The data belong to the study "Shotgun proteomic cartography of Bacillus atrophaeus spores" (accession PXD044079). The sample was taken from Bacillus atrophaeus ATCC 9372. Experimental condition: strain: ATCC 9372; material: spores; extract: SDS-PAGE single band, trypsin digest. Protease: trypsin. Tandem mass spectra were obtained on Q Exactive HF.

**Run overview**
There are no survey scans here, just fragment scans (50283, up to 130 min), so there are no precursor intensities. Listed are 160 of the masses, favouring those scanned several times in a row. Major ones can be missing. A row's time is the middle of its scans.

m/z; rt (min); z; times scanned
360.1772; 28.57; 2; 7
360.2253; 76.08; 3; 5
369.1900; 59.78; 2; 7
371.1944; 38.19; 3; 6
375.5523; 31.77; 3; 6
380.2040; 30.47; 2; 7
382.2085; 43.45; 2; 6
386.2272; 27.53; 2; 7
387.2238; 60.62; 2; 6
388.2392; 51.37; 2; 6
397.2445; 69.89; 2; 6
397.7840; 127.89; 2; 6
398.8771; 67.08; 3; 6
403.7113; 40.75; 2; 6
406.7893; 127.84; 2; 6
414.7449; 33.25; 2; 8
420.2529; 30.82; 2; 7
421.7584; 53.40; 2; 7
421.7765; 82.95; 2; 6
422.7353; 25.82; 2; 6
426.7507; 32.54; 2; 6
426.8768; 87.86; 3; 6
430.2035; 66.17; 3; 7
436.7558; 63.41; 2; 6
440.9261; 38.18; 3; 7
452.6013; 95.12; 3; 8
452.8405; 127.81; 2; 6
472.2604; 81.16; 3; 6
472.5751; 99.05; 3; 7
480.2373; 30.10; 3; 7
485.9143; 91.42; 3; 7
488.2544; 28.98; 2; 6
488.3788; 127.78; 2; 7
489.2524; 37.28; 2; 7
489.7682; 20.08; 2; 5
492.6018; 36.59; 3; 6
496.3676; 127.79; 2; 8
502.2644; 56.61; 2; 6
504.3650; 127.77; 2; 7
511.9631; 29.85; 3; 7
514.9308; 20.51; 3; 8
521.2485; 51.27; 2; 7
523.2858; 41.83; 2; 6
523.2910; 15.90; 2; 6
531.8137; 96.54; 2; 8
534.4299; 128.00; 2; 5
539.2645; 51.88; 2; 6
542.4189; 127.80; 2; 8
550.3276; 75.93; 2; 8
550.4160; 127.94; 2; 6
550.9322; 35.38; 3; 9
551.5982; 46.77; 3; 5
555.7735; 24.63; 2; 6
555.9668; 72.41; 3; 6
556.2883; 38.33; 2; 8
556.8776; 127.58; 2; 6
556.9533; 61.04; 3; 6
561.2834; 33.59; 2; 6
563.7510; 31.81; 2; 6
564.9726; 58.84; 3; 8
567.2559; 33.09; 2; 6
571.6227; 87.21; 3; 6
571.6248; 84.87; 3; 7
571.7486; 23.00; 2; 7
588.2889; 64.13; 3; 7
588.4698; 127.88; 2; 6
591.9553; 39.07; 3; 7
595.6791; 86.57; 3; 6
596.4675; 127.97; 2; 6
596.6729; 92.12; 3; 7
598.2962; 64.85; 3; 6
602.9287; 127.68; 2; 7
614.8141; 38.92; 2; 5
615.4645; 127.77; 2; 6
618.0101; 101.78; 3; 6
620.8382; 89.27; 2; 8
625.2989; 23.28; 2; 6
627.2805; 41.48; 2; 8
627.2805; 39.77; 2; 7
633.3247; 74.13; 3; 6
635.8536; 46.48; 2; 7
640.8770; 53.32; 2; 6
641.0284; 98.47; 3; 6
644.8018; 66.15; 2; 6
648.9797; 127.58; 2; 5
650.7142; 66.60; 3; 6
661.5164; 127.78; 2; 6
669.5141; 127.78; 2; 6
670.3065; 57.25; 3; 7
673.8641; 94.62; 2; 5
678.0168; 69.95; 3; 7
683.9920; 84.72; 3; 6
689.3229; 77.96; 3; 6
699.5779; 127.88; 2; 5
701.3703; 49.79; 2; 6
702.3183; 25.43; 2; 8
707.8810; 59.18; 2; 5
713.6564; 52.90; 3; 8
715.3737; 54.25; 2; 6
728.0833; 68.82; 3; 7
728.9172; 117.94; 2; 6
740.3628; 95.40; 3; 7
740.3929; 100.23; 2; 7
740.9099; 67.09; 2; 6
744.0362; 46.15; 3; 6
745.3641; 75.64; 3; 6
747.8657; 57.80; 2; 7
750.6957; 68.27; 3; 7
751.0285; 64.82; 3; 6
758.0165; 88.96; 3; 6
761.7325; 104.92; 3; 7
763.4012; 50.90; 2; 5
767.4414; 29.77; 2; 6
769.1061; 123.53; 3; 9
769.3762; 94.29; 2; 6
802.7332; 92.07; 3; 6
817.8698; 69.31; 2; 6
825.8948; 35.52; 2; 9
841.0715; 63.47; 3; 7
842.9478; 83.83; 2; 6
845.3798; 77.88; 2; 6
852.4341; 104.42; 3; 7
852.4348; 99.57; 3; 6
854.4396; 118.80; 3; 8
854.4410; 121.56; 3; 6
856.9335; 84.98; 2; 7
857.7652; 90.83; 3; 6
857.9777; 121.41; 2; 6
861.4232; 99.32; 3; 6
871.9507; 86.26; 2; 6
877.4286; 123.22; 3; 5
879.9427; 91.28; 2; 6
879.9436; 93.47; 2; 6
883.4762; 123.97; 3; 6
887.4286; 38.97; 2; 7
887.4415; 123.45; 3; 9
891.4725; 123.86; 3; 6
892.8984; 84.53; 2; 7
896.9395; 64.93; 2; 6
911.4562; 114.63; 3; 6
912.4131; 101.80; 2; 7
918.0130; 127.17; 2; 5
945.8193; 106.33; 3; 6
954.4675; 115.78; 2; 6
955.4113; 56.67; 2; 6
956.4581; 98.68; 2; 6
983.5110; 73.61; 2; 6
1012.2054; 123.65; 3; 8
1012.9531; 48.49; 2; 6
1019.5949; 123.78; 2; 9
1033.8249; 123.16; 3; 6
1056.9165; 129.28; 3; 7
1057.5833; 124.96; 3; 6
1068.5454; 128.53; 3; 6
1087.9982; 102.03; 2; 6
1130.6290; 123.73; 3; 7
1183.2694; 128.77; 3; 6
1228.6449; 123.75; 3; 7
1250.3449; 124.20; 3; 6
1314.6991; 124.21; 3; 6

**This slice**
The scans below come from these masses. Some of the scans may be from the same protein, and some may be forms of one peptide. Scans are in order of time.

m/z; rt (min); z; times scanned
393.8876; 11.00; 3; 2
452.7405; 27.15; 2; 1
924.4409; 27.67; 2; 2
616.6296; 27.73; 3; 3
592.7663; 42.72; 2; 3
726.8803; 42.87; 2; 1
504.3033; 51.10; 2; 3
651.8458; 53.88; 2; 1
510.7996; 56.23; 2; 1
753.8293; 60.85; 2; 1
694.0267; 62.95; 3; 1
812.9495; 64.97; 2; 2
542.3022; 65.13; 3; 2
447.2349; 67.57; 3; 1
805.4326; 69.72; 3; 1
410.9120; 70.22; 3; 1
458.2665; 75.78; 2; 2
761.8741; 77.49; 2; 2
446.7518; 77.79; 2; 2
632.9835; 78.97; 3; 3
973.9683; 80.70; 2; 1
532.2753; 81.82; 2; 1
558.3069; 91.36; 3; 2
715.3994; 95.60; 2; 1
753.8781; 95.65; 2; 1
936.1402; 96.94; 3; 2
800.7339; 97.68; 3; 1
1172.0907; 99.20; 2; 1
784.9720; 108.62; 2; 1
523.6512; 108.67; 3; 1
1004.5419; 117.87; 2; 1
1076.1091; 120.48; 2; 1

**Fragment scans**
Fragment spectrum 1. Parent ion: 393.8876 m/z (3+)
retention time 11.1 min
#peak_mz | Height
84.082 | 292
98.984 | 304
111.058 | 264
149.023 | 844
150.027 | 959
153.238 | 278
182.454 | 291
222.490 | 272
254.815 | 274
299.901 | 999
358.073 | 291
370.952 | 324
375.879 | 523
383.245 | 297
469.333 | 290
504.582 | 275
Best candidate: QENSKPIHVK
Chance of being right: 60%
Alternative assignments: another sequence or form (prob. 40%)
Source protein: Lipoprotein (BATR1942_05175, A0ABN3Z962), if the peptide is right
Marked peaks: 84.082 -> Imm-K-NH3 | 383.245 -> y3

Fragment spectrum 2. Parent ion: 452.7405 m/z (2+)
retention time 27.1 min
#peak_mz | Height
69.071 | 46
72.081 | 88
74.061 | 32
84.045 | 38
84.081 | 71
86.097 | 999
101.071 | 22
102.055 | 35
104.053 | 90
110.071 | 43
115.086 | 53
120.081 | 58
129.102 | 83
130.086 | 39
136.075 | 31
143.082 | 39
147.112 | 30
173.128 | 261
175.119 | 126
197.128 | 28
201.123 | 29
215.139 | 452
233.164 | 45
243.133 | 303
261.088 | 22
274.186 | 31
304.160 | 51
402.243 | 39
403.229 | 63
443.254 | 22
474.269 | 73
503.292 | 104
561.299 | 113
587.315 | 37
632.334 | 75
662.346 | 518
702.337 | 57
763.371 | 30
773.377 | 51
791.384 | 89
Best candidate: IETSAVER
Chance of being right: 99%
Source protein: Factor interacting with DNA helicase PcrA (BATR1942_16680, A0ABN3ZF98)
Marked peaks: 72.081 -> Imm-V | 74.061 -> Imm-T | 84.045 -> Imm-E-H2O | 86.097 -> Imm-L/I | 102.055 -> Imm-E | 175.119 -> y1 | 215.139 -> a2 | 243.133 -> b2 | 304.160 -> y2 | 403.229 -> y3 | 474.269 -> y4 | 561.299 -> y5 | 662.346 -> y6 | 773.377 -> y7-H2O | 791.384 -> y7
Probable second peptide in the scan: AAMETGVAR, charge 2, m/z 453.23; its peaks: 143.082 -> b2 | 402.243 -> y4 | 503.292 -> y5 | 632.334 -> y6 | 763.371 -> y7

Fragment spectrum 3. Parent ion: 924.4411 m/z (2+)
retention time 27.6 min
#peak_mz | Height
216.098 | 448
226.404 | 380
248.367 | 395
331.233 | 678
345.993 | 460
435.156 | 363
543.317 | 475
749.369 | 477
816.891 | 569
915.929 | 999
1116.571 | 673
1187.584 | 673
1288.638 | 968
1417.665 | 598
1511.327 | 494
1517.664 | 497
Best candidate: NTSQETADNTSRPDIAK
Chance of being right: 90%
Source protein: Lipoprotein (BATR1942_05175, A0ABN3Z962)
Marked peaks: 216.098 -> b2 | 331.233 -> y3 | 543.317 -> y5 | 816.891 -> y15^2 | 915.929 -> parent-NH3^2 | 1116.571 -> y10 | 1187.584 -> y11 | 1288.638 -> y12 | 1417.665 -> y13 | 1517.664 -> b14

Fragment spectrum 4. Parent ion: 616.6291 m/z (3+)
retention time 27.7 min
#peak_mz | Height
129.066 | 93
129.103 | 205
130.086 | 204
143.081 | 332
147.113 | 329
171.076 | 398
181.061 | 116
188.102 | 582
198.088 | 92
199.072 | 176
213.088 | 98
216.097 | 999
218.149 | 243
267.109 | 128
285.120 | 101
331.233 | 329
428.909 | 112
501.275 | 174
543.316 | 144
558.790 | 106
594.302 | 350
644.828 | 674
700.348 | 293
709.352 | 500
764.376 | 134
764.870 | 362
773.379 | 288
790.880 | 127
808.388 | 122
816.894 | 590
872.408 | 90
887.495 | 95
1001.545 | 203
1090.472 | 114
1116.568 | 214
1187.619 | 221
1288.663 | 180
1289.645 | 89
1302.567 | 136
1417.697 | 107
The same neutral mass as scan 3, in a different charge state and at about the same time. Shared peaks include that scan's b2, y3, y5, y10, y12 and y15^2.
Best candidate: NTSQETADNTSRPDIAK
Chance of being right: 99%
Source protein: Lipoprotein (BATR1942_05175, A0ABN3Z962)
Marked peaks: 129.103 -> y1-H2O | 130.086 -> y1-NH3 | 147.113 -> y1 | 188.102 -> a2 | 198.088 -> b2-H2O | 199.072 -> b2-NH3 | 213.088 -> internal PD | 216.097 -> b2 | 218.149 -> y2 | 285.120 -> b3-H2O | 331.233 -> y3 | 501.275 -> y9^2 | 543.316 -> y5 | 558.790 -> y10^2 | 594.302 -> y11^2 | 644.828 -> y12^2 | 700.348 -> y13-H2O^2 | 709.352 -> y13^2 | 764.376 -> y14-H2O^2 | 764.870 -> y14-NH3^2 | 773.379 -> y14^2 | 808.388 -> y15-NH3^2 | 816.894 -> y15^2 | 887.495 -> y8 | 1001.545 -> y9 | 1116.568 -> y10 | 1187.619 -> y11 | 1288.663 -> y12 | 1417.697 -> y13

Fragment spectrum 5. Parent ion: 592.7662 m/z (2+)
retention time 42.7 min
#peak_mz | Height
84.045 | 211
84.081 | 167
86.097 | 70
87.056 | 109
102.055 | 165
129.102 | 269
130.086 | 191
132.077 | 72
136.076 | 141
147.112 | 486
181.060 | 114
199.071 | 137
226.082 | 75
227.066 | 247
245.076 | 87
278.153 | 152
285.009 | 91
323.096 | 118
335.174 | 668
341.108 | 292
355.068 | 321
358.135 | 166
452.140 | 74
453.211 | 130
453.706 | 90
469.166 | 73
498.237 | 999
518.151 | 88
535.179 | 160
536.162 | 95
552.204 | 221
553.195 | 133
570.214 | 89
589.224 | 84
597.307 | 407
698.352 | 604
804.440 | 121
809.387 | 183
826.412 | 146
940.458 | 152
Best candidate: EDNQTVYGMK
Chance of being right: 90%
Source protein: Spore coat protein (BATR1942_02180, A0ABM5LUP9)
Marked peaks: 84.045 -> Imm-E-H2O | 84.081 -> Imm-K-NH3 | 87.056 -> Imm-N | 102.055 -> a1 | 129.102 -> y1-H2O | 130.086 -> y1-NH3 | 136.076 -> Imm-Y | 147.112 -> y1 | 227.066 -> b2-H2O | 245.076 -> b2 | 278.153 -> y2 | 335.174 -> y3 | 341.108 -> b3-H2O | 358.135 -> internal DNQ | 469.166 -> b4-H2O | 498.237 -> y4 | 570.214 -> b5-H2O | 597.307 -> y5 | 698.352 -> y6 | 809.387 -> y7-NH3 | 826.412 -> y7 | 940.458 -> y8

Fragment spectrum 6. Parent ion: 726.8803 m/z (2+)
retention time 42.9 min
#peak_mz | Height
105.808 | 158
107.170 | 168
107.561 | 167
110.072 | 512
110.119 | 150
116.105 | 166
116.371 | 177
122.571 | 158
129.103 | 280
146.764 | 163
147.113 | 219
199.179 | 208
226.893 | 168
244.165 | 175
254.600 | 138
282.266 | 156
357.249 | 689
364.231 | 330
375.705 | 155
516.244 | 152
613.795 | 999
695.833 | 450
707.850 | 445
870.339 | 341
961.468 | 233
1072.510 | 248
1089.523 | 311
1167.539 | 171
Best candidate: IIHQEESMQPLK
Chance of being right: 90%
Source protein: Citrate synthase (BATR1942_10375, A0ABN3ZFI8)
Marked peaks: 110.072 -> Imm-H | 129.103 -> y1-H2O | 147.113 -> y1 | 199.179 -> a2 | 357.249 -> y3 | 364.231 -> b3 | 613.795 -> y10^2 | 961.468 -> y8 | 1072.510 -> y9-NH3 | 1089.523 -> y9

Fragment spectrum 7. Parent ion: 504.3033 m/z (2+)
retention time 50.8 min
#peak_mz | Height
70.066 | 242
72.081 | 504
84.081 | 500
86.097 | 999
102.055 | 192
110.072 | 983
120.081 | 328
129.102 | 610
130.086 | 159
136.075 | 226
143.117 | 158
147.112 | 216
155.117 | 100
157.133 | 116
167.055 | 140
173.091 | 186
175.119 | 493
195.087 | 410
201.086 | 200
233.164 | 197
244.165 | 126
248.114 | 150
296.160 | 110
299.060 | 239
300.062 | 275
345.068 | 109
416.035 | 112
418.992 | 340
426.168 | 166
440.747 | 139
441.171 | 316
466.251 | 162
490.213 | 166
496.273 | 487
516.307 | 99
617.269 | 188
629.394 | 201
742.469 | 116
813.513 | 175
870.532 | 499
Best candidate: HGALIVIER
Chance of being right: 99%
Source protein: Diadenylate cyclase (dacB, A0ABM5LXJ3)
Marked peaks: 72.081 -> Imm-V | 86.097 -> Imm-L/I | 102.055 -> Imm-E | 110.072 -> Imm-H | 175.119 -> y1 | 195.087 -> b2 | 248.114 -> b3-H2O | 516.307 -> y4 | 629.394 -> y5 | 742.469 -> y6 | 813.513 -> y7 | 870.532 -> y8

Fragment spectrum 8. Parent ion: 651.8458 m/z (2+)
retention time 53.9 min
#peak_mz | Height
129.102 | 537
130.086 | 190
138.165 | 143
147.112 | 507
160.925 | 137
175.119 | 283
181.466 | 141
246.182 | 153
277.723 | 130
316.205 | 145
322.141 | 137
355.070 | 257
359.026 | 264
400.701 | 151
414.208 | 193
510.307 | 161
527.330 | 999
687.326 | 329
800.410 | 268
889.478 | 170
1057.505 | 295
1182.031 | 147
Best candidate: RAADC[+57.0215]ILEQVK
Chance of being right: 99%
Source protein: Glycosyltransferase (BATR1942_08380, A0ABM5LXI7)
Marked peaks: 129.102 -> y1-H2O | 130.086 -> y1-NH3 | 147.112 -> y1 | 246.182 -> y2 | 400.701 -> b7^2 | 414.208 -> b4 | 687.326 -> b6 | 800.410 -> b7 | 889.478 -> y7 | 1057.505 -> b9

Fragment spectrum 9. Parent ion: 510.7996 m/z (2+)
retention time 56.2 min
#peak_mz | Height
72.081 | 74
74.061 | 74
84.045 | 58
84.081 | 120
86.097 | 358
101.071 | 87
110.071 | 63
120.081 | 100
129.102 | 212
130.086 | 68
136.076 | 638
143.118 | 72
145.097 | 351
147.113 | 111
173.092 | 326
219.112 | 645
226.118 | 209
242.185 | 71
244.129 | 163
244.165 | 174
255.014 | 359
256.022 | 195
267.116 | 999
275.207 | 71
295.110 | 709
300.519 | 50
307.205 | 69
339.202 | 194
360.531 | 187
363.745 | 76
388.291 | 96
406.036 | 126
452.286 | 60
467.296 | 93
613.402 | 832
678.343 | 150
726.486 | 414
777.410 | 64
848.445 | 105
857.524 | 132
Best candidate: YMLPQLKK
Chance of being right: 99%
Source protein: PTS system lichenan-specific transporter subunit IIB (BATR1942_17250, A0ABN3ZEJ8)
Marked peaks: 84.045 -> Imm-Q-NH3 | 84.081 -> Imm-K-NH3 | 86.097 -> Imm-L/I | 101.071 -> Imm-Q | 129.102 -> y1-H2O | 130.086 -> y1-NH3 | 136.076 -> Imm-Y | 147.113 -> y1 | 226.118 -> internal PQ | 242.185 -> internal LK | 267.116 -> a2 | 275.207 -> y2 | 295.110 -> b2 | 307.205 -> y5^2 | 339.202 -> internal LPQ | 363.745 -> y6^2 | 388.291 -> y3 | 452.286 -> internal LPQL | 467.296 -> internal PQLK | 613.402 -> y5 | 726.486 -> y6 | 857.524 -> y7

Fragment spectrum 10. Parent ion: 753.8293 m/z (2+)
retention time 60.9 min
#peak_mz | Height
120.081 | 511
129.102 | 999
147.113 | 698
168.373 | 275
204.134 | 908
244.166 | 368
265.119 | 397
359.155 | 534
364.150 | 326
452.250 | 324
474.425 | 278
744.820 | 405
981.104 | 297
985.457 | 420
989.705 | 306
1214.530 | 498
Best candidate: EYNDFRDDTFGK
Chance of being right: 90%
Source protein: Glycosyltransferase (BATR1942_08380, A0ABM5LXI7)
Marked peaks: 120.081 -> Imm-F | 129.102 -> y1-H2O | 147.113 -> y1 | 204.134 -> y2 | 265.119 -> a2 | 364.150 -> internal DTF | 452.250 -> y4 | 744.820 -> parent-H2O^2 | 985.457 -> y8 | 1214.530 -> y10

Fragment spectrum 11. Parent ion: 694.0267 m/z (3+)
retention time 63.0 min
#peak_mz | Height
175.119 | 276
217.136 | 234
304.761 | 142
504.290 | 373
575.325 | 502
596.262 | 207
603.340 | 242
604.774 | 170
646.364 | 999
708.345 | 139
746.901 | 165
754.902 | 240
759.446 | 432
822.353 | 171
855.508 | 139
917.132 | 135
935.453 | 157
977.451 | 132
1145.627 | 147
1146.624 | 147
Best candidate: YSEKANEIGESLIAAGGSKR
Chance of being right: 90%
Source protein: Glycosyltransferase (BATR1942_08380, A0ABM5LXI7)
Marked peaks: 175.119 -> y1 | 504.290 -> y5 | 575.325 -> y6 | 596.262 -> b11-NH3^2 | 604.774 -> b11^2 | 646.364 -> y7 | 759.446 -> y8 | 855.508 -> y9-NH3 | 935.453 -> b8 | 1145.627 -> y12 | 1146.624 -> y12 13C

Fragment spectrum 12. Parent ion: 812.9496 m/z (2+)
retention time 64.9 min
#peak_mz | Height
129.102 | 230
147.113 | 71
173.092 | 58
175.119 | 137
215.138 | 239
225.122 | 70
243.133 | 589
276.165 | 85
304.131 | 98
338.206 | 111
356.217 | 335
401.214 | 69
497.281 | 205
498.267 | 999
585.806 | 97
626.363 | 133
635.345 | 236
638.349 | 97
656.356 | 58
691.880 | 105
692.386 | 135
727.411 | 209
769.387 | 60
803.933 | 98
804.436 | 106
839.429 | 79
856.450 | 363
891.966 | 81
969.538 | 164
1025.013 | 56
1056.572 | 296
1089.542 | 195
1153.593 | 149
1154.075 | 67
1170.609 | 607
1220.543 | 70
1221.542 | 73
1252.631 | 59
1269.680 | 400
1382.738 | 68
Best candidate: ELIVNSIETKPPER
Chance of being right: 99%
Source protein: Factor interacting with DNA helicase PcrA (BATR1942_16680, A0ABN3ZF98)
Marked peaks: 175.119 -> y1 | 215.138 -> a2 | 225.122 -> b2-H2O | 243.133 -> b2 | 338.206 -> b3-H2O | 356.217 -> b3 | 401.214 -> y3 | 498.267 -> y4 | 585.806 -> y10^2 | 626.363 -> y5 | 635.345 -> y11^2 | 638.349 -> b6-H2O | 656.356 -> b6 | 691.880 -> y12^2 | 692.386 -> y12^2 13C | 727.411 -> y6 | 803.933 -> parent-H2O^2 | 804.436 -> parent-NH3^2 | 839.429 -> y7-NH3 | 856.450 -> y7 | 969.538 -> y8 | 1056.572 -> y9 | 1153.593 -> y10-NH3 | 1170.609 -> y10 | 1269.680 -> y11

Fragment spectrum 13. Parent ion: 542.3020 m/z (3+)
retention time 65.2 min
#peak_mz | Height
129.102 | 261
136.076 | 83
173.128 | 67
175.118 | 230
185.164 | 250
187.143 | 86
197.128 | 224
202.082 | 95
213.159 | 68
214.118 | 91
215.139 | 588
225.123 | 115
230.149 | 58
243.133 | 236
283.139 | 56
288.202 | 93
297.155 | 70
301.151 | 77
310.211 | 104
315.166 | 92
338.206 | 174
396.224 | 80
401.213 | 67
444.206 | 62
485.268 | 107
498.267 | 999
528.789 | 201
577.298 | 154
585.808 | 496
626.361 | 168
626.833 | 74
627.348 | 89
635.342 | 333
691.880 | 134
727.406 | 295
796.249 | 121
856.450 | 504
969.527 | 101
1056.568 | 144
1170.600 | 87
Same neutral mass as scan 12, at another charge and at about the same time. Shared peaks include that scan's y6, y7, y8, y9, y10, y10^2, y11^2 and y12^2.
Best candidate: ELIVNSIETKPPER
Chance of being right: 99%
Source protein: Factor interacting with DNA helicase PcrA (BATR1942_16680, A0ABN3ZF98)
Marked peaks: 175.118 -> y1 | 185.164 -> internal IV-CO | 202.082 -> internal NS | 213.159 -> internal IV | 214.118 -> internal VN | 215.139 -> a2 | 225.123 -> b2-H2O | 230.149 -> internal TK | 243.133 -> b2 | 283.139 -> internal VNS-H2O | 297.155 -> internal NSI-H2O | 301.151 -> internal VNS | 315.166 -> internal NSI | 338.206 -> b3-H2O | 401.213 -> y3 | 444.206 -> internal NSIE | 485.268 -> y8^2 | 498.267 -> y4 | 528.789 -> y9^2 | 577.298 -> y10-NH3^2 | 585.808 -> y10^2 | 626.361 -> y5 | 626.833 -> y11-NH3^2 | 635.342 -> y11^2 | 691.880 -> y12^2 | 727.406 -> y6 | 856.450 -> y7 | 969.527 -> y8 | 1056.568 -> y9 | 1170.600 -> y10

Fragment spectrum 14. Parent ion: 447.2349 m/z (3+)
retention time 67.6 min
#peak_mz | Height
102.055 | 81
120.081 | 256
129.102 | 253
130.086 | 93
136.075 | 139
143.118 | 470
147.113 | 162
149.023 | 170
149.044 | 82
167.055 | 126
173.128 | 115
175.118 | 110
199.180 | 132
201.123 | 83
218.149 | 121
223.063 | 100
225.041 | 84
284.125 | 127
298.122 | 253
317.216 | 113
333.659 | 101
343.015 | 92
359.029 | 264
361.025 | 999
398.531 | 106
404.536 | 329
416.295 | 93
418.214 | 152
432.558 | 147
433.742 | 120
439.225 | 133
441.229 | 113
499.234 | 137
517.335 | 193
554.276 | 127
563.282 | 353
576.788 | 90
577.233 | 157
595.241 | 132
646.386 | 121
Best candidate: no reliable match

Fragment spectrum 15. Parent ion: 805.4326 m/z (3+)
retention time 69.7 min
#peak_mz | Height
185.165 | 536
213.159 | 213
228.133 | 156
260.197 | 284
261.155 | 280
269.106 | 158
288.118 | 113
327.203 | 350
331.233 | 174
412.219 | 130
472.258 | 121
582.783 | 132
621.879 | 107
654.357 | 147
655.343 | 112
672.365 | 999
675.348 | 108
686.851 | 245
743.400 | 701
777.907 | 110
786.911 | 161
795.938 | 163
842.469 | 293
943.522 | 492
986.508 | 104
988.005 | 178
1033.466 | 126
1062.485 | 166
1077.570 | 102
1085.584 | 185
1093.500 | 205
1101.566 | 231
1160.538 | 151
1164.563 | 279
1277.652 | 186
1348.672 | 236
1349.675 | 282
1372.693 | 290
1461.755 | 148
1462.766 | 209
Best candidate: none found

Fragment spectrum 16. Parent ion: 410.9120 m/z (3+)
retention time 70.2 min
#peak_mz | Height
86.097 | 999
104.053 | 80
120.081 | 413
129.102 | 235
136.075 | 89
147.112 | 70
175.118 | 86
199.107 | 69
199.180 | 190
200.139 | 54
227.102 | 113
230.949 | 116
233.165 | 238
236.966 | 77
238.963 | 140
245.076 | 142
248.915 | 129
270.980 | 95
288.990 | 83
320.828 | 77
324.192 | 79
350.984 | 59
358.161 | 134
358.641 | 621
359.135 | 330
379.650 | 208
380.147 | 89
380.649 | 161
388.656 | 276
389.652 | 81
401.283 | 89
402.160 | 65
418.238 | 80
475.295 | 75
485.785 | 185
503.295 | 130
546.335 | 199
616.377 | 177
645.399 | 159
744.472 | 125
Best candidate: LFPEKLTLNR
Chance of being right: 99%
Source protein: Monovalent cation/H+ antiporter subunit A (BATR1942_13650, A0ABM5M0G2)
Marked peaks: 86.097 -> Imm-L/I | 120.081 -> Imm-F | 175.118 -> y1 | 233.165 -> a2 | 324.192 -> y8^3 | 485.785 -> y8^2 | 503.295 -> y4 | 616.377 -> y5 | 744.472 -> y6

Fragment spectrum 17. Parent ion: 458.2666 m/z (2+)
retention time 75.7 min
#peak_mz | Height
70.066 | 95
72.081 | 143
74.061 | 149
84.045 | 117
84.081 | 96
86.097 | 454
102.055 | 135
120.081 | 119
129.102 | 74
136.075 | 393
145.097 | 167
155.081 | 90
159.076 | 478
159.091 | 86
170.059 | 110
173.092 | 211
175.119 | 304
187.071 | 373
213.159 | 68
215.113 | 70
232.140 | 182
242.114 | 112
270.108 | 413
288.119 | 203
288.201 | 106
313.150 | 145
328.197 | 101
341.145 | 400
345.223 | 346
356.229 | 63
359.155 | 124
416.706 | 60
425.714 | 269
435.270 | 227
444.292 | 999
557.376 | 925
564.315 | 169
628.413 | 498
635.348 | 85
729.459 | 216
Best candidate: DATAIVLGR
Chance of being right: 99%
Source protein: Lipoprotein (BATR1942_05175, A0ABN3Z962)
Marked peaks: 72.081 -> Imm-V | 74.061 -> Imm-T | 86.097 -> Imm-L/I | 145.097 -> internal AT-CO | 155.081 -> internal AT-H2O | 159.076 -> a2 | 173.092 -> internal AT | 175.119 -> y1 | 187.071 -> b2 | 213.159 -> internal IV | 215.113 -> y2-NH3 | 232.140 -> y2 | 270.108 -> b3-H2O | 288.119 -> b3 | 328.197 -> y3-NH3 | 341.145 -> b4-H2O | 345.223 -> y3 | 356.229 -> y7-H2O^2 | 359.155 -> b4 | 444.292 -> y4 | 557.376 -> y5 | 628.413 -> y6 | 729.459 -> y7

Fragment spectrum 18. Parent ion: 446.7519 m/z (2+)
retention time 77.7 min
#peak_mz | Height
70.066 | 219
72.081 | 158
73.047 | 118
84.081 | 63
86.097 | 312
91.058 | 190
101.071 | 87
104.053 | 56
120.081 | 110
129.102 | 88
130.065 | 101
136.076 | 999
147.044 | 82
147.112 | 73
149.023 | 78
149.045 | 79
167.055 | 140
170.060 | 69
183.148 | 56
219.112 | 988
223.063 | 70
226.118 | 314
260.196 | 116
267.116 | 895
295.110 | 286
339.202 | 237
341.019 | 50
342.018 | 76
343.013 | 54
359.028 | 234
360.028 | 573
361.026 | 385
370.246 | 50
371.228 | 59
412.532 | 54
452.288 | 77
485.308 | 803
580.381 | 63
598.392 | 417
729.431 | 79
Compared with scan 9, this peptide measures about 128.10 Da lighter. Recurring here: scan 9's b2 and y1. Moved by the same mass: that scan's y3 to 260.196 (y2 here), y5 to 485.308 (y4 here), y6 to 598.392 (y5 here), y7 to 729.431 (y6 here).
Best candidate: YMLPQLK
Chance of being right: 99%
Source protein: PTS system lichenan-specific transporter subunit IIB (BATR1942_17250, A0ABN3ZEJ8)
Marked peaks: 70.066 -> Imm-P | 84.081 -> Imm-K-NH3 | 86.097 -> Imm-L/I | 101.071 -> Imm-Q | 104.053 -> Imm-M | 129.102 -> y1-H2O | 136.076 -> Imm-Y | 147.112 -> y1 | 226.118 -> internal PQ | 260.196 -> y2 | 267.116 -> a2 | 295.110 -> b2 | 339.202 -> internal LPQ | 370.246 -> y3-H2O | 371.228 -> y3-NH3 | 452.288 -> internal LPQL | 485.308 -> y4 | 598.392 -> y5 | 729.431 -> y6

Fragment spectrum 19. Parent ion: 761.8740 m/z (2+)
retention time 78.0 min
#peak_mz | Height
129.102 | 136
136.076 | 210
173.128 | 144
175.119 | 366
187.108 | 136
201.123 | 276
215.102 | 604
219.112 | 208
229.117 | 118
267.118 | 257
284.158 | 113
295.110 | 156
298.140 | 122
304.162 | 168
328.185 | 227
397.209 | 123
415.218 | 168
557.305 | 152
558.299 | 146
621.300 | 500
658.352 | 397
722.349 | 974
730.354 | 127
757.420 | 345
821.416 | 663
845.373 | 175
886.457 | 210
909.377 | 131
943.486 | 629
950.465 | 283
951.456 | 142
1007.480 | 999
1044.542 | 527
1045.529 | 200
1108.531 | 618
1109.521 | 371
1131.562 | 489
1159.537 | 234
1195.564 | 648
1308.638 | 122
Best candidate: VDLSTGEVTGM[+15.9949]IER
Chance of being right: 99%
Source protein: Factor interacting with DNA helicase PcrA (BATR1942_16680, A0ABN3ZF98)
Marked peaks: 173.128 -> internal LS-CO | 175.119 -> y1 | 187.108 -> a2 | 201.123 -> internal LS | 215.102 -> b2 | 229.117 -> internal DL | 304.162 -> y2 | 328.185 -> b3 | 397.209 -> b4-H2O | 415.218 -> b4 | 557.305 -> y5-CH4SO | 621.300 -> y5 | 658.352 -> y6-CH4SO | 722.349 -> y6 | 757.420 -> y7-CH4SO | 821.416 -> y7 | 886.457 -> y8-CH4SO | 943.486 -> y9-CH4SO | 950.465 -> y8 | 1007.480 -> y9 | 1108.531 -> y10 | 1131.562 -> y11-CH4SO | 1195.564 -> y11 | 1308.638 -> y12

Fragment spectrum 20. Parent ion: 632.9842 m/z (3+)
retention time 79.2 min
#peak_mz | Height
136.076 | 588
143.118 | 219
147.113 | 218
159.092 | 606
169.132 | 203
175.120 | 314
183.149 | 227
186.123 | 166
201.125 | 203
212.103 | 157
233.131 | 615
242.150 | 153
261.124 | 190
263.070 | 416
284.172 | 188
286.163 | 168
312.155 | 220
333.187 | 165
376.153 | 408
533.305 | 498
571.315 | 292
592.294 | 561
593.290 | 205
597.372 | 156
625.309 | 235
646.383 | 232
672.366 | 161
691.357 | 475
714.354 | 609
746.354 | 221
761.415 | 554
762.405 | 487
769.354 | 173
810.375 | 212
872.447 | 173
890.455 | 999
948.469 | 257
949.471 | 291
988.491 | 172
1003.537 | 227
Best candidate: EQGKEYTIWAVSGDSVK
Chance of being right: 90%
Source protein: PTS system lichenan-specific transporter subunit IIB (BATR1942_17250, A0ABN3ZEJ8)
Marked peaks: 136.076 -> Imm-Y | 147.113 -> y1 | 159.092 -> Imm-W | 592.294 -> y6 | 691.357 -> y7 | 762.405 -> y8 | 948.469 -> y9 | 949.471 -> b8

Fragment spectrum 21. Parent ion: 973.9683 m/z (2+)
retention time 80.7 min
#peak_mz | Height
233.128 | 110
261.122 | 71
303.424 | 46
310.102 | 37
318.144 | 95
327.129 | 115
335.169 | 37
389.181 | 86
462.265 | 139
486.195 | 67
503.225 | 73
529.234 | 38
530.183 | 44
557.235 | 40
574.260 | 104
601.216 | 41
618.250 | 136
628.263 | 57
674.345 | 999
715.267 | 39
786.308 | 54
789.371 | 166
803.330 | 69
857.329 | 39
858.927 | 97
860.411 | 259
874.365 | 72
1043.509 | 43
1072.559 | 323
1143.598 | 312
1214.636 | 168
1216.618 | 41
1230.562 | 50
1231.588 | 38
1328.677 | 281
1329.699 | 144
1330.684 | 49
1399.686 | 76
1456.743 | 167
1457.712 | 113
Best candidate: NDPYGANAAVIADPDTVSR selected as M+1
Chance of being right: 99%
Source protein: Lipoprotein (BATR1942_05175, A0ABN3Z962)
Marked peaks: 233.128 -> internal PY-CO | 261.122 -> internal PY | 310.102 -> b3-NH3 | 318.144 -> internal PYG | 327.129 -> b3 | 389.181 -> internal PYGA | 462.265 -> y4 | 503.225 -> internal PYGAN | 530.183 -> b5-NH3 | 574.260 -> internal PYGANA | 618.250 -> b6 | 674.345 -> y6 | 715.267 -> b7-NH3 | 786.308 -> b8-NH3 | 789.371 -> y7 | 803.330 -> b8 | 858.927 -> y17^2 | 860.411 -> y8 | 874.365 -> b9 | 1072.559 -> y10 | 1143.598 -> y11 | 1214.636 -> y12 | 1328.677 -> y13 | 1456.743 -> y15

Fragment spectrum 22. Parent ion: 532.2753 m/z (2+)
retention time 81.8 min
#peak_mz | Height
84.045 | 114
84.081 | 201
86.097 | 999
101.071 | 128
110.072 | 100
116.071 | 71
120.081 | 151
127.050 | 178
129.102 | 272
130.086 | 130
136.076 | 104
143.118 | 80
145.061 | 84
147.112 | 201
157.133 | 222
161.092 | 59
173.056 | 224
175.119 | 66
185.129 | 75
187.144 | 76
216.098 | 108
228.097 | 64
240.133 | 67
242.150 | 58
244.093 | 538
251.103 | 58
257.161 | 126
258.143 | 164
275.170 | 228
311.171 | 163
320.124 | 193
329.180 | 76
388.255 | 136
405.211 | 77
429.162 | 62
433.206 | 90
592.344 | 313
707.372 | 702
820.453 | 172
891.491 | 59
Best candidate: GDALDGFIQK
Chance of being right: 99%
Source protein: Diadenylate cyclase (dacB, A0ABM5LXJ3)
Marked peaks: 84.045 -> Imm-Q-NH3 | 84.081 -> Imm-K-NH3 | 86.097 -> Imm-L/I | 101.071 -> Imm-Q | 120.081 -> Imm-F | 129.102 -> y1-H2O | 130.086 -> y1-NH3 | 145.061 -> a2 | 147.112 -> y1 | 157.133 -> internal AL-CO | 173.056 -> b2 | 185.129 -> internal AL | 216.098 -> a3 | 242.150 -> internal IQ | 244.093 -> b3 | 257.161 -> y2-H2O | 258.143 -> y2-NH3 | 275.170 -> y2 | 320.124 -> internal DGF | 388.255 -> y3 | 433.206 -> internal LDGF | 592.344 -> y5 | 707.372 -> y6 | 820.453 -> y7 | 891.491 -> y8

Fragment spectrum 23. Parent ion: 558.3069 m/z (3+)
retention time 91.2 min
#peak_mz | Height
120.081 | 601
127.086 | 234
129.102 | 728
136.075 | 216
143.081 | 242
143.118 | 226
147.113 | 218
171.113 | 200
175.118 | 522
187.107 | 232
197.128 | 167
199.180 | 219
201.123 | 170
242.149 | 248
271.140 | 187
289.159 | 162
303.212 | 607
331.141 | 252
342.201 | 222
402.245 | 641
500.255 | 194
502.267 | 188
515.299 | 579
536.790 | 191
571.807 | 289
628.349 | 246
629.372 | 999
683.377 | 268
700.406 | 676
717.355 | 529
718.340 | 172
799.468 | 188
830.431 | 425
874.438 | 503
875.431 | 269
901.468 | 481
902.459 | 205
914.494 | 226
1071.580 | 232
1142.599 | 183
Best candidate: AAQFLAGLAISDPDKR
Chance of being right: 99%
Source protein: HEAT repeat domain-containing protein (BATR1942_06800, A0ABN3ZCR8)
Marked peaks: 120.081 -> Imm-F | 143.081 -> b2 | 175.118 -> y1 | 242.149 -> internal LAG | 271.140 -> b3 | 303.212 -> y2 | 515.299 -> y4 | 571.807 -> y11^2 | 628.349 -> y12^2 | 717.355 -> y6 | 830.431 -> y7 | 901.468 -> y8 | 1071.580 -> y10 | 1142.599 -> y11
Probable second peptide in the scan: MKEIASVDVANLINR, charge 3, m/z 558.31; its peaks: 289.159 -> y2 | 402.245 -> y3 | 502.267 -> b4 | 629.372 -> y5 | 700.406 -> y6

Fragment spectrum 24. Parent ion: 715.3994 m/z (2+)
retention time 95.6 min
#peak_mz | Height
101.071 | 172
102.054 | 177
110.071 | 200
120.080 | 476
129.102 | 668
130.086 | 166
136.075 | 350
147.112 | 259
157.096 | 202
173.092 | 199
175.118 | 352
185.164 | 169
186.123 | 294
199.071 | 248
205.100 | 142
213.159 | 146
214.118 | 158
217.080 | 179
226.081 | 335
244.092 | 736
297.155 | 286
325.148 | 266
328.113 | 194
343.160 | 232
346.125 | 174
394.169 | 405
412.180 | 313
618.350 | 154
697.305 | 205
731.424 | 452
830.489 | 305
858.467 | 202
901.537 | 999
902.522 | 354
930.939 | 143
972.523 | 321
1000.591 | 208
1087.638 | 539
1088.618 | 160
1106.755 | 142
Best candidate: ENVSVAVLQETIK
Chance of being right: 99%
Source protein: Glycosyltransferase (BATR1942_08380, A0ABM5LXI7)
Marked peaks: 101.071 -> Imm-Q | 102.054 -> a1 | 129.102 -> y1-H2O | 130.086 -> y1-NH3 | 147.112 -> y1 | 185.164 -> internal VL-CO | 186.123 -> internal NV-CO | 213.159 -> internal VL | 214.118 -> internal NV | 226.081 -> b2-H2O | 244.092 -> b2 | 325.148 -> b3-H2O | 343.160 -> b3 | 412.180 -> b4-H2O | 618.350 -> y5 | 731.424 -> y6 | 830.489 -> y7 | 901.537 -> y8 | 1000.591 -> y9 | 1087.638 -> y10

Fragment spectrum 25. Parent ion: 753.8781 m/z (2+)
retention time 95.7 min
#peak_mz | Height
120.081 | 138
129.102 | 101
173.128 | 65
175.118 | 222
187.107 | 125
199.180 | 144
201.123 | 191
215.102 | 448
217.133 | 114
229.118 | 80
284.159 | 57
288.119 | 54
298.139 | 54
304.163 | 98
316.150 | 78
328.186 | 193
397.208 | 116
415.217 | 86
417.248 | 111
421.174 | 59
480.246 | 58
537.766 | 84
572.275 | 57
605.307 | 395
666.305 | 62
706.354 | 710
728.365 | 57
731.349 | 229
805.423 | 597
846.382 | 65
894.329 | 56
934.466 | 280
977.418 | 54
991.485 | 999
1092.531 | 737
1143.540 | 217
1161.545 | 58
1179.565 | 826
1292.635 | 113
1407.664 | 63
Relative to scan 19, the neutral mass is about 15.99 Da lighter. Recurring here: scan 19's b2, b3, b4, y1 and y2. Shifted by that mass: scan 19's y5 to 605.307, y6 to 706.354, y7 to 805.423, y8 to 934.466, y9 to 991.485.
Best candidate: VDLSTGEVTGMIER
Chance of being right: 99%
Source protein: Factor interacting with DNA helicase PcrA (BATR1942_16680, A0ABN3ZF98)
Marked peaks: 173.128 -> internal LS-CO | 175.118 -> y1 | 187.107 -> a2 | 201.123 -> internal LS | 215.102 -> b2 | 229.118 -> internal DL | 288.119 -> internal TGE | 298.139 -> internal DLS-H2O | 304.163 -> y2 | 316.150 -> internal DLS | 328.186 -> b3 | 397.208 -> b4-H2O | 415.217 -> b4 | 417.248 -> y3 | 537.766 -> y10-H2O^2 | 605.307 -> y5 | 706.354 -> y6 | 805.423 -> y7 | 934.466 -> y8 | 991.485 -> y9 | 1092.531 -> y10 | 1161.545 -> y11-H2O | 1179.565 -> y11 | 1407.664 -> y13

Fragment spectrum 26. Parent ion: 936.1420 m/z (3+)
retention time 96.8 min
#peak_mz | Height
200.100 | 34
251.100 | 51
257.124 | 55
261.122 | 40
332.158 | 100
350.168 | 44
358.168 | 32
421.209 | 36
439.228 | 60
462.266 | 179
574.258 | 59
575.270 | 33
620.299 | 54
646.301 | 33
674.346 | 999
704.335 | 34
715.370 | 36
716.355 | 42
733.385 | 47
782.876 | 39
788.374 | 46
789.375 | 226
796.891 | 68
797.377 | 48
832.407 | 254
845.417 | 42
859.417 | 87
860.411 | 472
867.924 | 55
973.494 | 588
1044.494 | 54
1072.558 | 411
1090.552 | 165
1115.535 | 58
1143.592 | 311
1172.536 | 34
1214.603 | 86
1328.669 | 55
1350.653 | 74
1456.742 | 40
Best candidate: YSVAQALKNDPYGANAAVIADPDTVSR
Chance of being right: 99%
Source protein: Lipoprotein (BATR1942_05175, A0ABN3Z962)
Marked peaks: 251.100 -> b2 | 257.124 -> internal ANA | 261.122 -> internal PY | 332.158 -> b3-H2O | 350.168 -> b3 | 421.209 -> b4 | 462.266 -> y4 | 574.258 -> internal PYGANA | 620.299 -> b6 | 674.346 -> y6 | 715.370 -> b7-H2O | 716.355 -> b7-NH3 | 733.385 -> b7 | 788.374 -> b15-NH3^2 | 789.375 -> y7 | 796.891 -> b15^2 | 832.407 -> b16^2 | 859.417 -> b17-NH3^2 | 860.411 -> y8 | 867.924 -> b17^2 | 973.494 -> y9 | 1072.558 -> y10 | 1090.552 -> b10 | 1143.592 -> y11 | 1214.603 -> b24-H2O^2 | 1328.669 -> y13 | 1350.653 -> b12 | 1456.742 -> y15

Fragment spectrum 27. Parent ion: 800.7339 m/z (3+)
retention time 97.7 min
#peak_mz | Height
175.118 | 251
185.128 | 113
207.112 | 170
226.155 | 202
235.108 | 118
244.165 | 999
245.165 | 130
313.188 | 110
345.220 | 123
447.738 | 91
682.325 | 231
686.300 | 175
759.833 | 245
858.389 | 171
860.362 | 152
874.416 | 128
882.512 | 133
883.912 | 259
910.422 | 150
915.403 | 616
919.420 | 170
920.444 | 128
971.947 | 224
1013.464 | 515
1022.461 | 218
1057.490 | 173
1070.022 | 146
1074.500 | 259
Best candidate: TREDGTAELTHC[+57.0215]FPVDITIPK
Chance of being right: 90%
Source protein: Morphogenetic spore protein (Stage VI sporulation) (BATR1942_11825, A0ABN3ZAX3)
Marked peaks: 226.155 -> y2-H2O | 244.165 -> y2 | 686.300 -> b12^2 | 759.833 -> b13^2 | 860.362 -> b8 | 882.512 -> y8 | 915.403 -> b16^2 | 971.947 -> b17^2 | 1013.464 -> b18-H2O^2 | 1022.461 -> b18^2 | 1057.490 -> b10-NH3 | 1070.022 -> b19-H2O^2 | 1074.500 -> b10

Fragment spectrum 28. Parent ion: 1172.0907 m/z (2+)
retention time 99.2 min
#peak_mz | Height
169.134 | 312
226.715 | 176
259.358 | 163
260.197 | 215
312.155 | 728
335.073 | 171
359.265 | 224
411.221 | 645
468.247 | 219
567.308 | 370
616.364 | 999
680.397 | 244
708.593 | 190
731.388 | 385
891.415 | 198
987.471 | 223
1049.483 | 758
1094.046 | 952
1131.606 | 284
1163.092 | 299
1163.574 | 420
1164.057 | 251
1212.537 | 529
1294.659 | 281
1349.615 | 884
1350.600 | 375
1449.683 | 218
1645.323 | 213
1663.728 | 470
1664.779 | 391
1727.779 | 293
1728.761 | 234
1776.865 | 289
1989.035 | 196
Best candidate: GVPVDVINTVHYGTC[+57.0215]N[+0.9840]GAEVLK
Chance of being right: 99%
Source protein: PTS system lichenan-specific transporter subunit IIB (BATR1942_17250, A0ABN3ZEJ8)
Marked peaks: 260.197 -> y2 | 312.155 -> internal PVD | 359.265 -> y3 | 411.221 -> internal VPVD | 468.247 -> b5 | 567.308 -> b6 | 616.364 -> y6 | 680.397 -> b7 | 731.388 -> y7 | 891.415 -> y8 | 987.471 -> y18-NH3^2 | 1049.483 -> y10 | 1094.046 -> y20^2 | 1131.606 -> b11 | 1163.092 -> parent-H2O^2 | 1163.574 -> parent-NH3^2 | 1212.537 -> y11 | 1294.659 -> b12 | 1349.615 -> y12 | 1727.779 -> b16 | 1776.865 -> y16

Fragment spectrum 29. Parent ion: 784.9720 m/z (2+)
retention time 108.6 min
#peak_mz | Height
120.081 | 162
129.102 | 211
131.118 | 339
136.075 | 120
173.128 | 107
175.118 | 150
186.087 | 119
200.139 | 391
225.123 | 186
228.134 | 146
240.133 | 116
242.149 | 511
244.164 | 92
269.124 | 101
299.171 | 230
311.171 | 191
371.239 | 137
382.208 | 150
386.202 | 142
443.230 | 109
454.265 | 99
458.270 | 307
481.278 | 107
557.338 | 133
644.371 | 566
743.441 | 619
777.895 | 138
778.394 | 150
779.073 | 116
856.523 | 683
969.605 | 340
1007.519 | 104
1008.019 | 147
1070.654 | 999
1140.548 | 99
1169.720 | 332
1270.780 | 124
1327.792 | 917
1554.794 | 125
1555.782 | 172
Best candidate: LQGTVTLLVSVSPVR
Chance of being right: 99%
Source protein: Factor interacting with DNA helicase PcrA (BATR1942_16680, A0ABN3ZF98)
Marked peaks: 175.118 -> y1 | 186.087 -> internal QG | 225.123 -> b2-NH3 | 242.149 -> b2 | 299.171 -> b3 | 371.239 -> y3 | 382.208 -> b4-H2O | 386.202 -> internal QGTV | 458.270 -> y4 | 481.278 -> b5-H2O | 557.338 -> y5 | 644.371 -> y6 | 743.441 -> y7 | 856.523 -> y8 | 969.605 -> y9 | 1070.654 -> y10 | 1169.720 -> y11 | 1270.780 -> y12 | 1327.792 -> y13

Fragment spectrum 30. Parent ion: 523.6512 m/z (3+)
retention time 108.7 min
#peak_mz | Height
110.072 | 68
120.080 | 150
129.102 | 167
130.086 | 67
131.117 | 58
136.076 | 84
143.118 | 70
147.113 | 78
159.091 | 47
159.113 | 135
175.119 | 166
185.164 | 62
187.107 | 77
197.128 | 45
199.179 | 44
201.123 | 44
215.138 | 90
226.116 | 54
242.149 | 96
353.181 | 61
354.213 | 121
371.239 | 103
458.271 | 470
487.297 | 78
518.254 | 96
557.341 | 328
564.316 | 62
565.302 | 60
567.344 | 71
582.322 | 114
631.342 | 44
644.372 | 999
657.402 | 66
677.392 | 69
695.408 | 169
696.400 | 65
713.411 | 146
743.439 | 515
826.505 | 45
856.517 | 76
Same neutral mass as scan 29, in a different charge state and at about the same time. Shared peaks include that scan's b2, y1, y3, y4, y5, y6, y7 and y8.
Best candidate: LQGTVTLLVSVSPVR
Chance of being right: 99%
Source protein: Factor interacting with DNA helicase PcrA (BATR1942_16680, A0ABN3ZF98)
Marked peaks: 159.113 -> internal VS-CO | 175.119 -> y1 | 187.107 -> internal VS | 197.128 -> internal PV | 201.123 -> internal TV | 215.138 -> internal TL | 242.149 -> b2 | 354.213 -> y3-NH3 | 371.239 -> y3 | 458.271 -> y4 | 557.341 -> y5 | 582.322 -> b6-H2O | 644.372 -> y6 | 695.408 -> b7-H2O | 696.400 -> b7-NH3 | 713.411 -> b7 | 743.439 -> y7 | 826.505 -> b8 | 856.517 -> y8

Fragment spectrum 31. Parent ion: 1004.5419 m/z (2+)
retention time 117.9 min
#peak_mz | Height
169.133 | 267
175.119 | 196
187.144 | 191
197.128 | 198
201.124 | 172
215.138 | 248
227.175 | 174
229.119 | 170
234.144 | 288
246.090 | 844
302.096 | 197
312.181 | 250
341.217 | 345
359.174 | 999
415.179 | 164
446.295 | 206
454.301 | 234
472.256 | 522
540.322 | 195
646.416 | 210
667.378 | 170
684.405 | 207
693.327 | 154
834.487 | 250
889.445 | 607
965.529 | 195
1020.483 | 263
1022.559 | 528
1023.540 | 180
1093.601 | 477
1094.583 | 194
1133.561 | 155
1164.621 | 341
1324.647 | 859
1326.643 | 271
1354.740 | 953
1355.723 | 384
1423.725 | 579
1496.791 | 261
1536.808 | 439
Best candidate: MNILLVC[+57.0215]AAGMSTSLLVSK
Chance of being right: 90%
Source protein: PTS system lichenan-specific transporter subunit IIB (BATR1942_17250, A0ABN3ZEJ8)
Marked peaks: 201.124 -> internal SL | 227.175 -> internal IL | 234.144 -> y2 | 246.090 -> b2 | 341.217 -> internal NIL | 359.174 -> b3 | 446.295 -> y4 | 454.301 -> internal NILL | 472.256 -> b4 | 646.416 -> y6 | 667.378 -> b6-NH3 | 684.405 -> b6 | 834.487 -> y8 | 965.529 -> y9 | 1022.559 -> y10 | 1093.601 -> y11 | 1164.621 -> y12 | 1324.647 -> y13 | 1423.725 -> y14 | 1536.808 -> y15

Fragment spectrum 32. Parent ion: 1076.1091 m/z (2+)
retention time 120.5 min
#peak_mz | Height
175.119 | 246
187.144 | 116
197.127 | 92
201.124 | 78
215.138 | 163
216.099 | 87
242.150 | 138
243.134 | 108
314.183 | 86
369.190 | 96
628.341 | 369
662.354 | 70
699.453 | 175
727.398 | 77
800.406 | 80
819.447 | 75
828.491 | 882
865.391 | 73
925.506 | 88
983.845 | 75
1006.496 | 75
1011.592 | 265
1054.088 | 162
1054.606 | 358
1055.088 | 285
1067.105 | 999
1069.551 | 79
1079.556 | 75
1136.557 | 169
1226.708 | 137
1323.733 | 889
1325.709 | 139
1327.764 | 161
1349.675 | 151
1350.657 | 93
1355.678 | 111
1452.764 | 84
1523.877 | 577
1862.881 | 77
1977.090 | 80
Best candidate: EITAGRPVTGILDELAAIVGR
Chance of being right: 90%
Source protein: Lipoprotein (BATR1942_05175, A0ABN3Z962)
Marked peaks: 175.119 -> y1 | 197.127 -> internal PV | 201.124 -> internal VT | 215.138 -> a2 | 243.134 -> b2 | 314.183 -> y3-NH3 | 628.341 -> b6 | 662.354 -> b13^2 | 699.453 -> y7 | 828.491 -> y8 | 925.506 -> b9 | 1011.592 -> y20^2 | 1067.105 -> parent-H2O^2 | 1226.708 -> y12 | 1323.733 -> b13 | 1327.764 -> y13 | 1452.764 -> b14 | 1523.877 -> y15 | 1977.090 -> b20

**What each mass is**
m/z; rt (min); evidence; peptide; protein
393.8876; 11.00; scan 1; QENSKPIHVK (uncertain); Lipoprotein (A0ABN3Z962), if the peptide is right
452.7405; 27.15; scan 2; IETSAVER; Factor interacting with DNA helicase PcrA (A0ABN3ZF98)
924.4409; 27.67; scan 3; NTSQETADNTSRPDIAK; Lipoprotein (A0ABN3Z962)
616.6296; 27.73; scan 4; NTSQETADNTSRPDIAK; Lipoprotein (A0ABN3Z962)
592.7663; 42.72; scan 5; EDNQTVYGMK; Spore coat protein (A0ABM5LUP9)
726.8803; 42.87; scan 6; IIHQEESMQPLK; Citrate synthase (A0ABN3ZFI8)
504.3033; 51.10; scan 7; HGALIVIER; dacB
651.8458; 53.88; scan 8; RAADC[+57.0215]ILEQVK; Glycosyltransferase (A0ABM5LXI7)
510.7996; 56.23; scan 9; YMLPQLKK; PTS system lichenan-specific transporter subunit IIB (A0ABN3ZEJ8)
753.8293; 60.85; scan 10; EYNDFRDDTFGK; Glycosyltransferase (A0ABM5LXI7)
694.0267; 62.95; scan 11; YSEKANEIGESLIAAGGSKR; Glycosyltransferase (A0ABM5LXI7)
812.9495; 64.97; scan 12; ELIVNSIETKPPER; Factor interacting with DNA helicase PcrA (A0ABN3ZF98)
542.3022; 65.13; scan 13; ELIVNSIETKPPER; Factor interacting with DNA helicase PcrA (A0ABN3ZF98)
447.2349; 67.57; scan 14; unlabelled; -
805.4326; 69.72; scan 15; unlabelled; -
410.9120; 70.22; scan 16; LFPEKLTLNR; Monovalent cation/H+ antiporter subunit A (A0ABM5M0G2)
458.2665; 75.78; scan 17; DATAIVLGR; Lipoprotein (A0ABN3Z962)
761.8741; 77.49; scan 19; VDLSTGEVTGM[+15.9949]IER; Factor interacting with DNA helicase PcrA (A0ABN3ZF98)
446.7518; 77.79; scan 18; YMLPQLK; PTS system lichenan-specific transporter subunit IIB (A0ABN3ZEJ8)
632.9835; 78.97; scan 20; EQGKEYTIWAVSGDSVK; PTS system lichenan-specific transporter subunit IIB (A0ABN3ZEJ8)
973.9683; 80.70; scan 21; NDPYGANAAVIADPDTVSR selected as M+1; Lipoprotein (A0ABN3Z962)
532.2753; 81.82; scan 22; GDALDGFIQK; dacB
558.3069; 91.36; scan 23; AAQFLAGLAISDPDKR; HEAT repeat domain-containing protein (A0ABN3ZCR8)
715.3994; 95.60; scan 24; ENVSVAVLQETIK; Glycosyltransferase (A0ABM5LXI7)
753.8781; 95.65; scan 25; VDLSTGEVTGMIER; Factor interacting with DNA helicase PcrA (A0ABN3ZF98)
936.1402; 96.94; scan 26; YSVAQALKNDPYGANAAVIADPDTVSR; Lipoprotein (A0ABN3Z962)
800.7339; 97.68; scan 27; TREDGTAELTHC[+57.0215]FPVDITIPK; Morphogenetic spore protein (Stage VI sporulation) (A0ABN3ZAX3)
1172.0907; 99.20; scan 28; GVPVDVINTVHYGTC[+57.0215]N[+0.9840]GAEVLK; PTS system lichenan-specific transporter subunit IIB (A0ABN3ZEJ8)
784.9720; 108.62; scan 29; LQGTVTLLVSVSPVR; Factor interacting with DNA helicase PcrA (A0ABN3ZF98)
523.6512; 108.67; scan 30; LQGTVTLLVSVSPVR; Factor interacting with DNA helicase PcrA (A0ABN3ZF98)
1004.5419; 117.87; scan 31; MNILLVC[+57.0215]AAGMSTSLLVSK; PTS system lichenan-specific transporter subunit IIB (A0ABN3ZEJ8)
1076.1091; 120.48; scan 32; EITAGRPVTGILDELAAIVGR; Lipoprotein (A0ABN3Z962)

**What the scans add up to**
- Scans 2, 12, 13, 19, 25, 29 and 30: 4 peptides of Factor interacting with DNA helicase PcrA (BATR1942_16680, A0ABN3ZF98). These scans cover residues 87-101, 270-277 and 306-333 of its 453 residues.
- Scans 3, 4, 17, 21, 26 and 32: 5 peptides of Lipoprotein (BATR1942_05175, A0ABN3Z962). These scans cover residues 45-61, 75-83, 105-131 and 138-158 of its 209 residues. Scan 1 may belong here too.
- Scans 7 and 22: 2 peptides of Diadenylate cyclase (dacB, A0ABM5LXJ3). These scans cover residues 91-109 of its 205 residues.
- Scans 8, 10, 11 and 24: 4 peptides of Glycosyltransferase (BATR1942_08380, A0ABM5LXI7). These scans cover residues 53-64, 348-360 and 368-397 of its 405 residues.
- Scans 9, 18, 20, 28 and 31: 5 peptides of PTS system lichenan-specific transporter subunit IIB (BATR1942_17250, A0ABN3ZEJ8). These scans cover residues 1-19, 26-42, 59-66 and 72-93 of its 102 residues.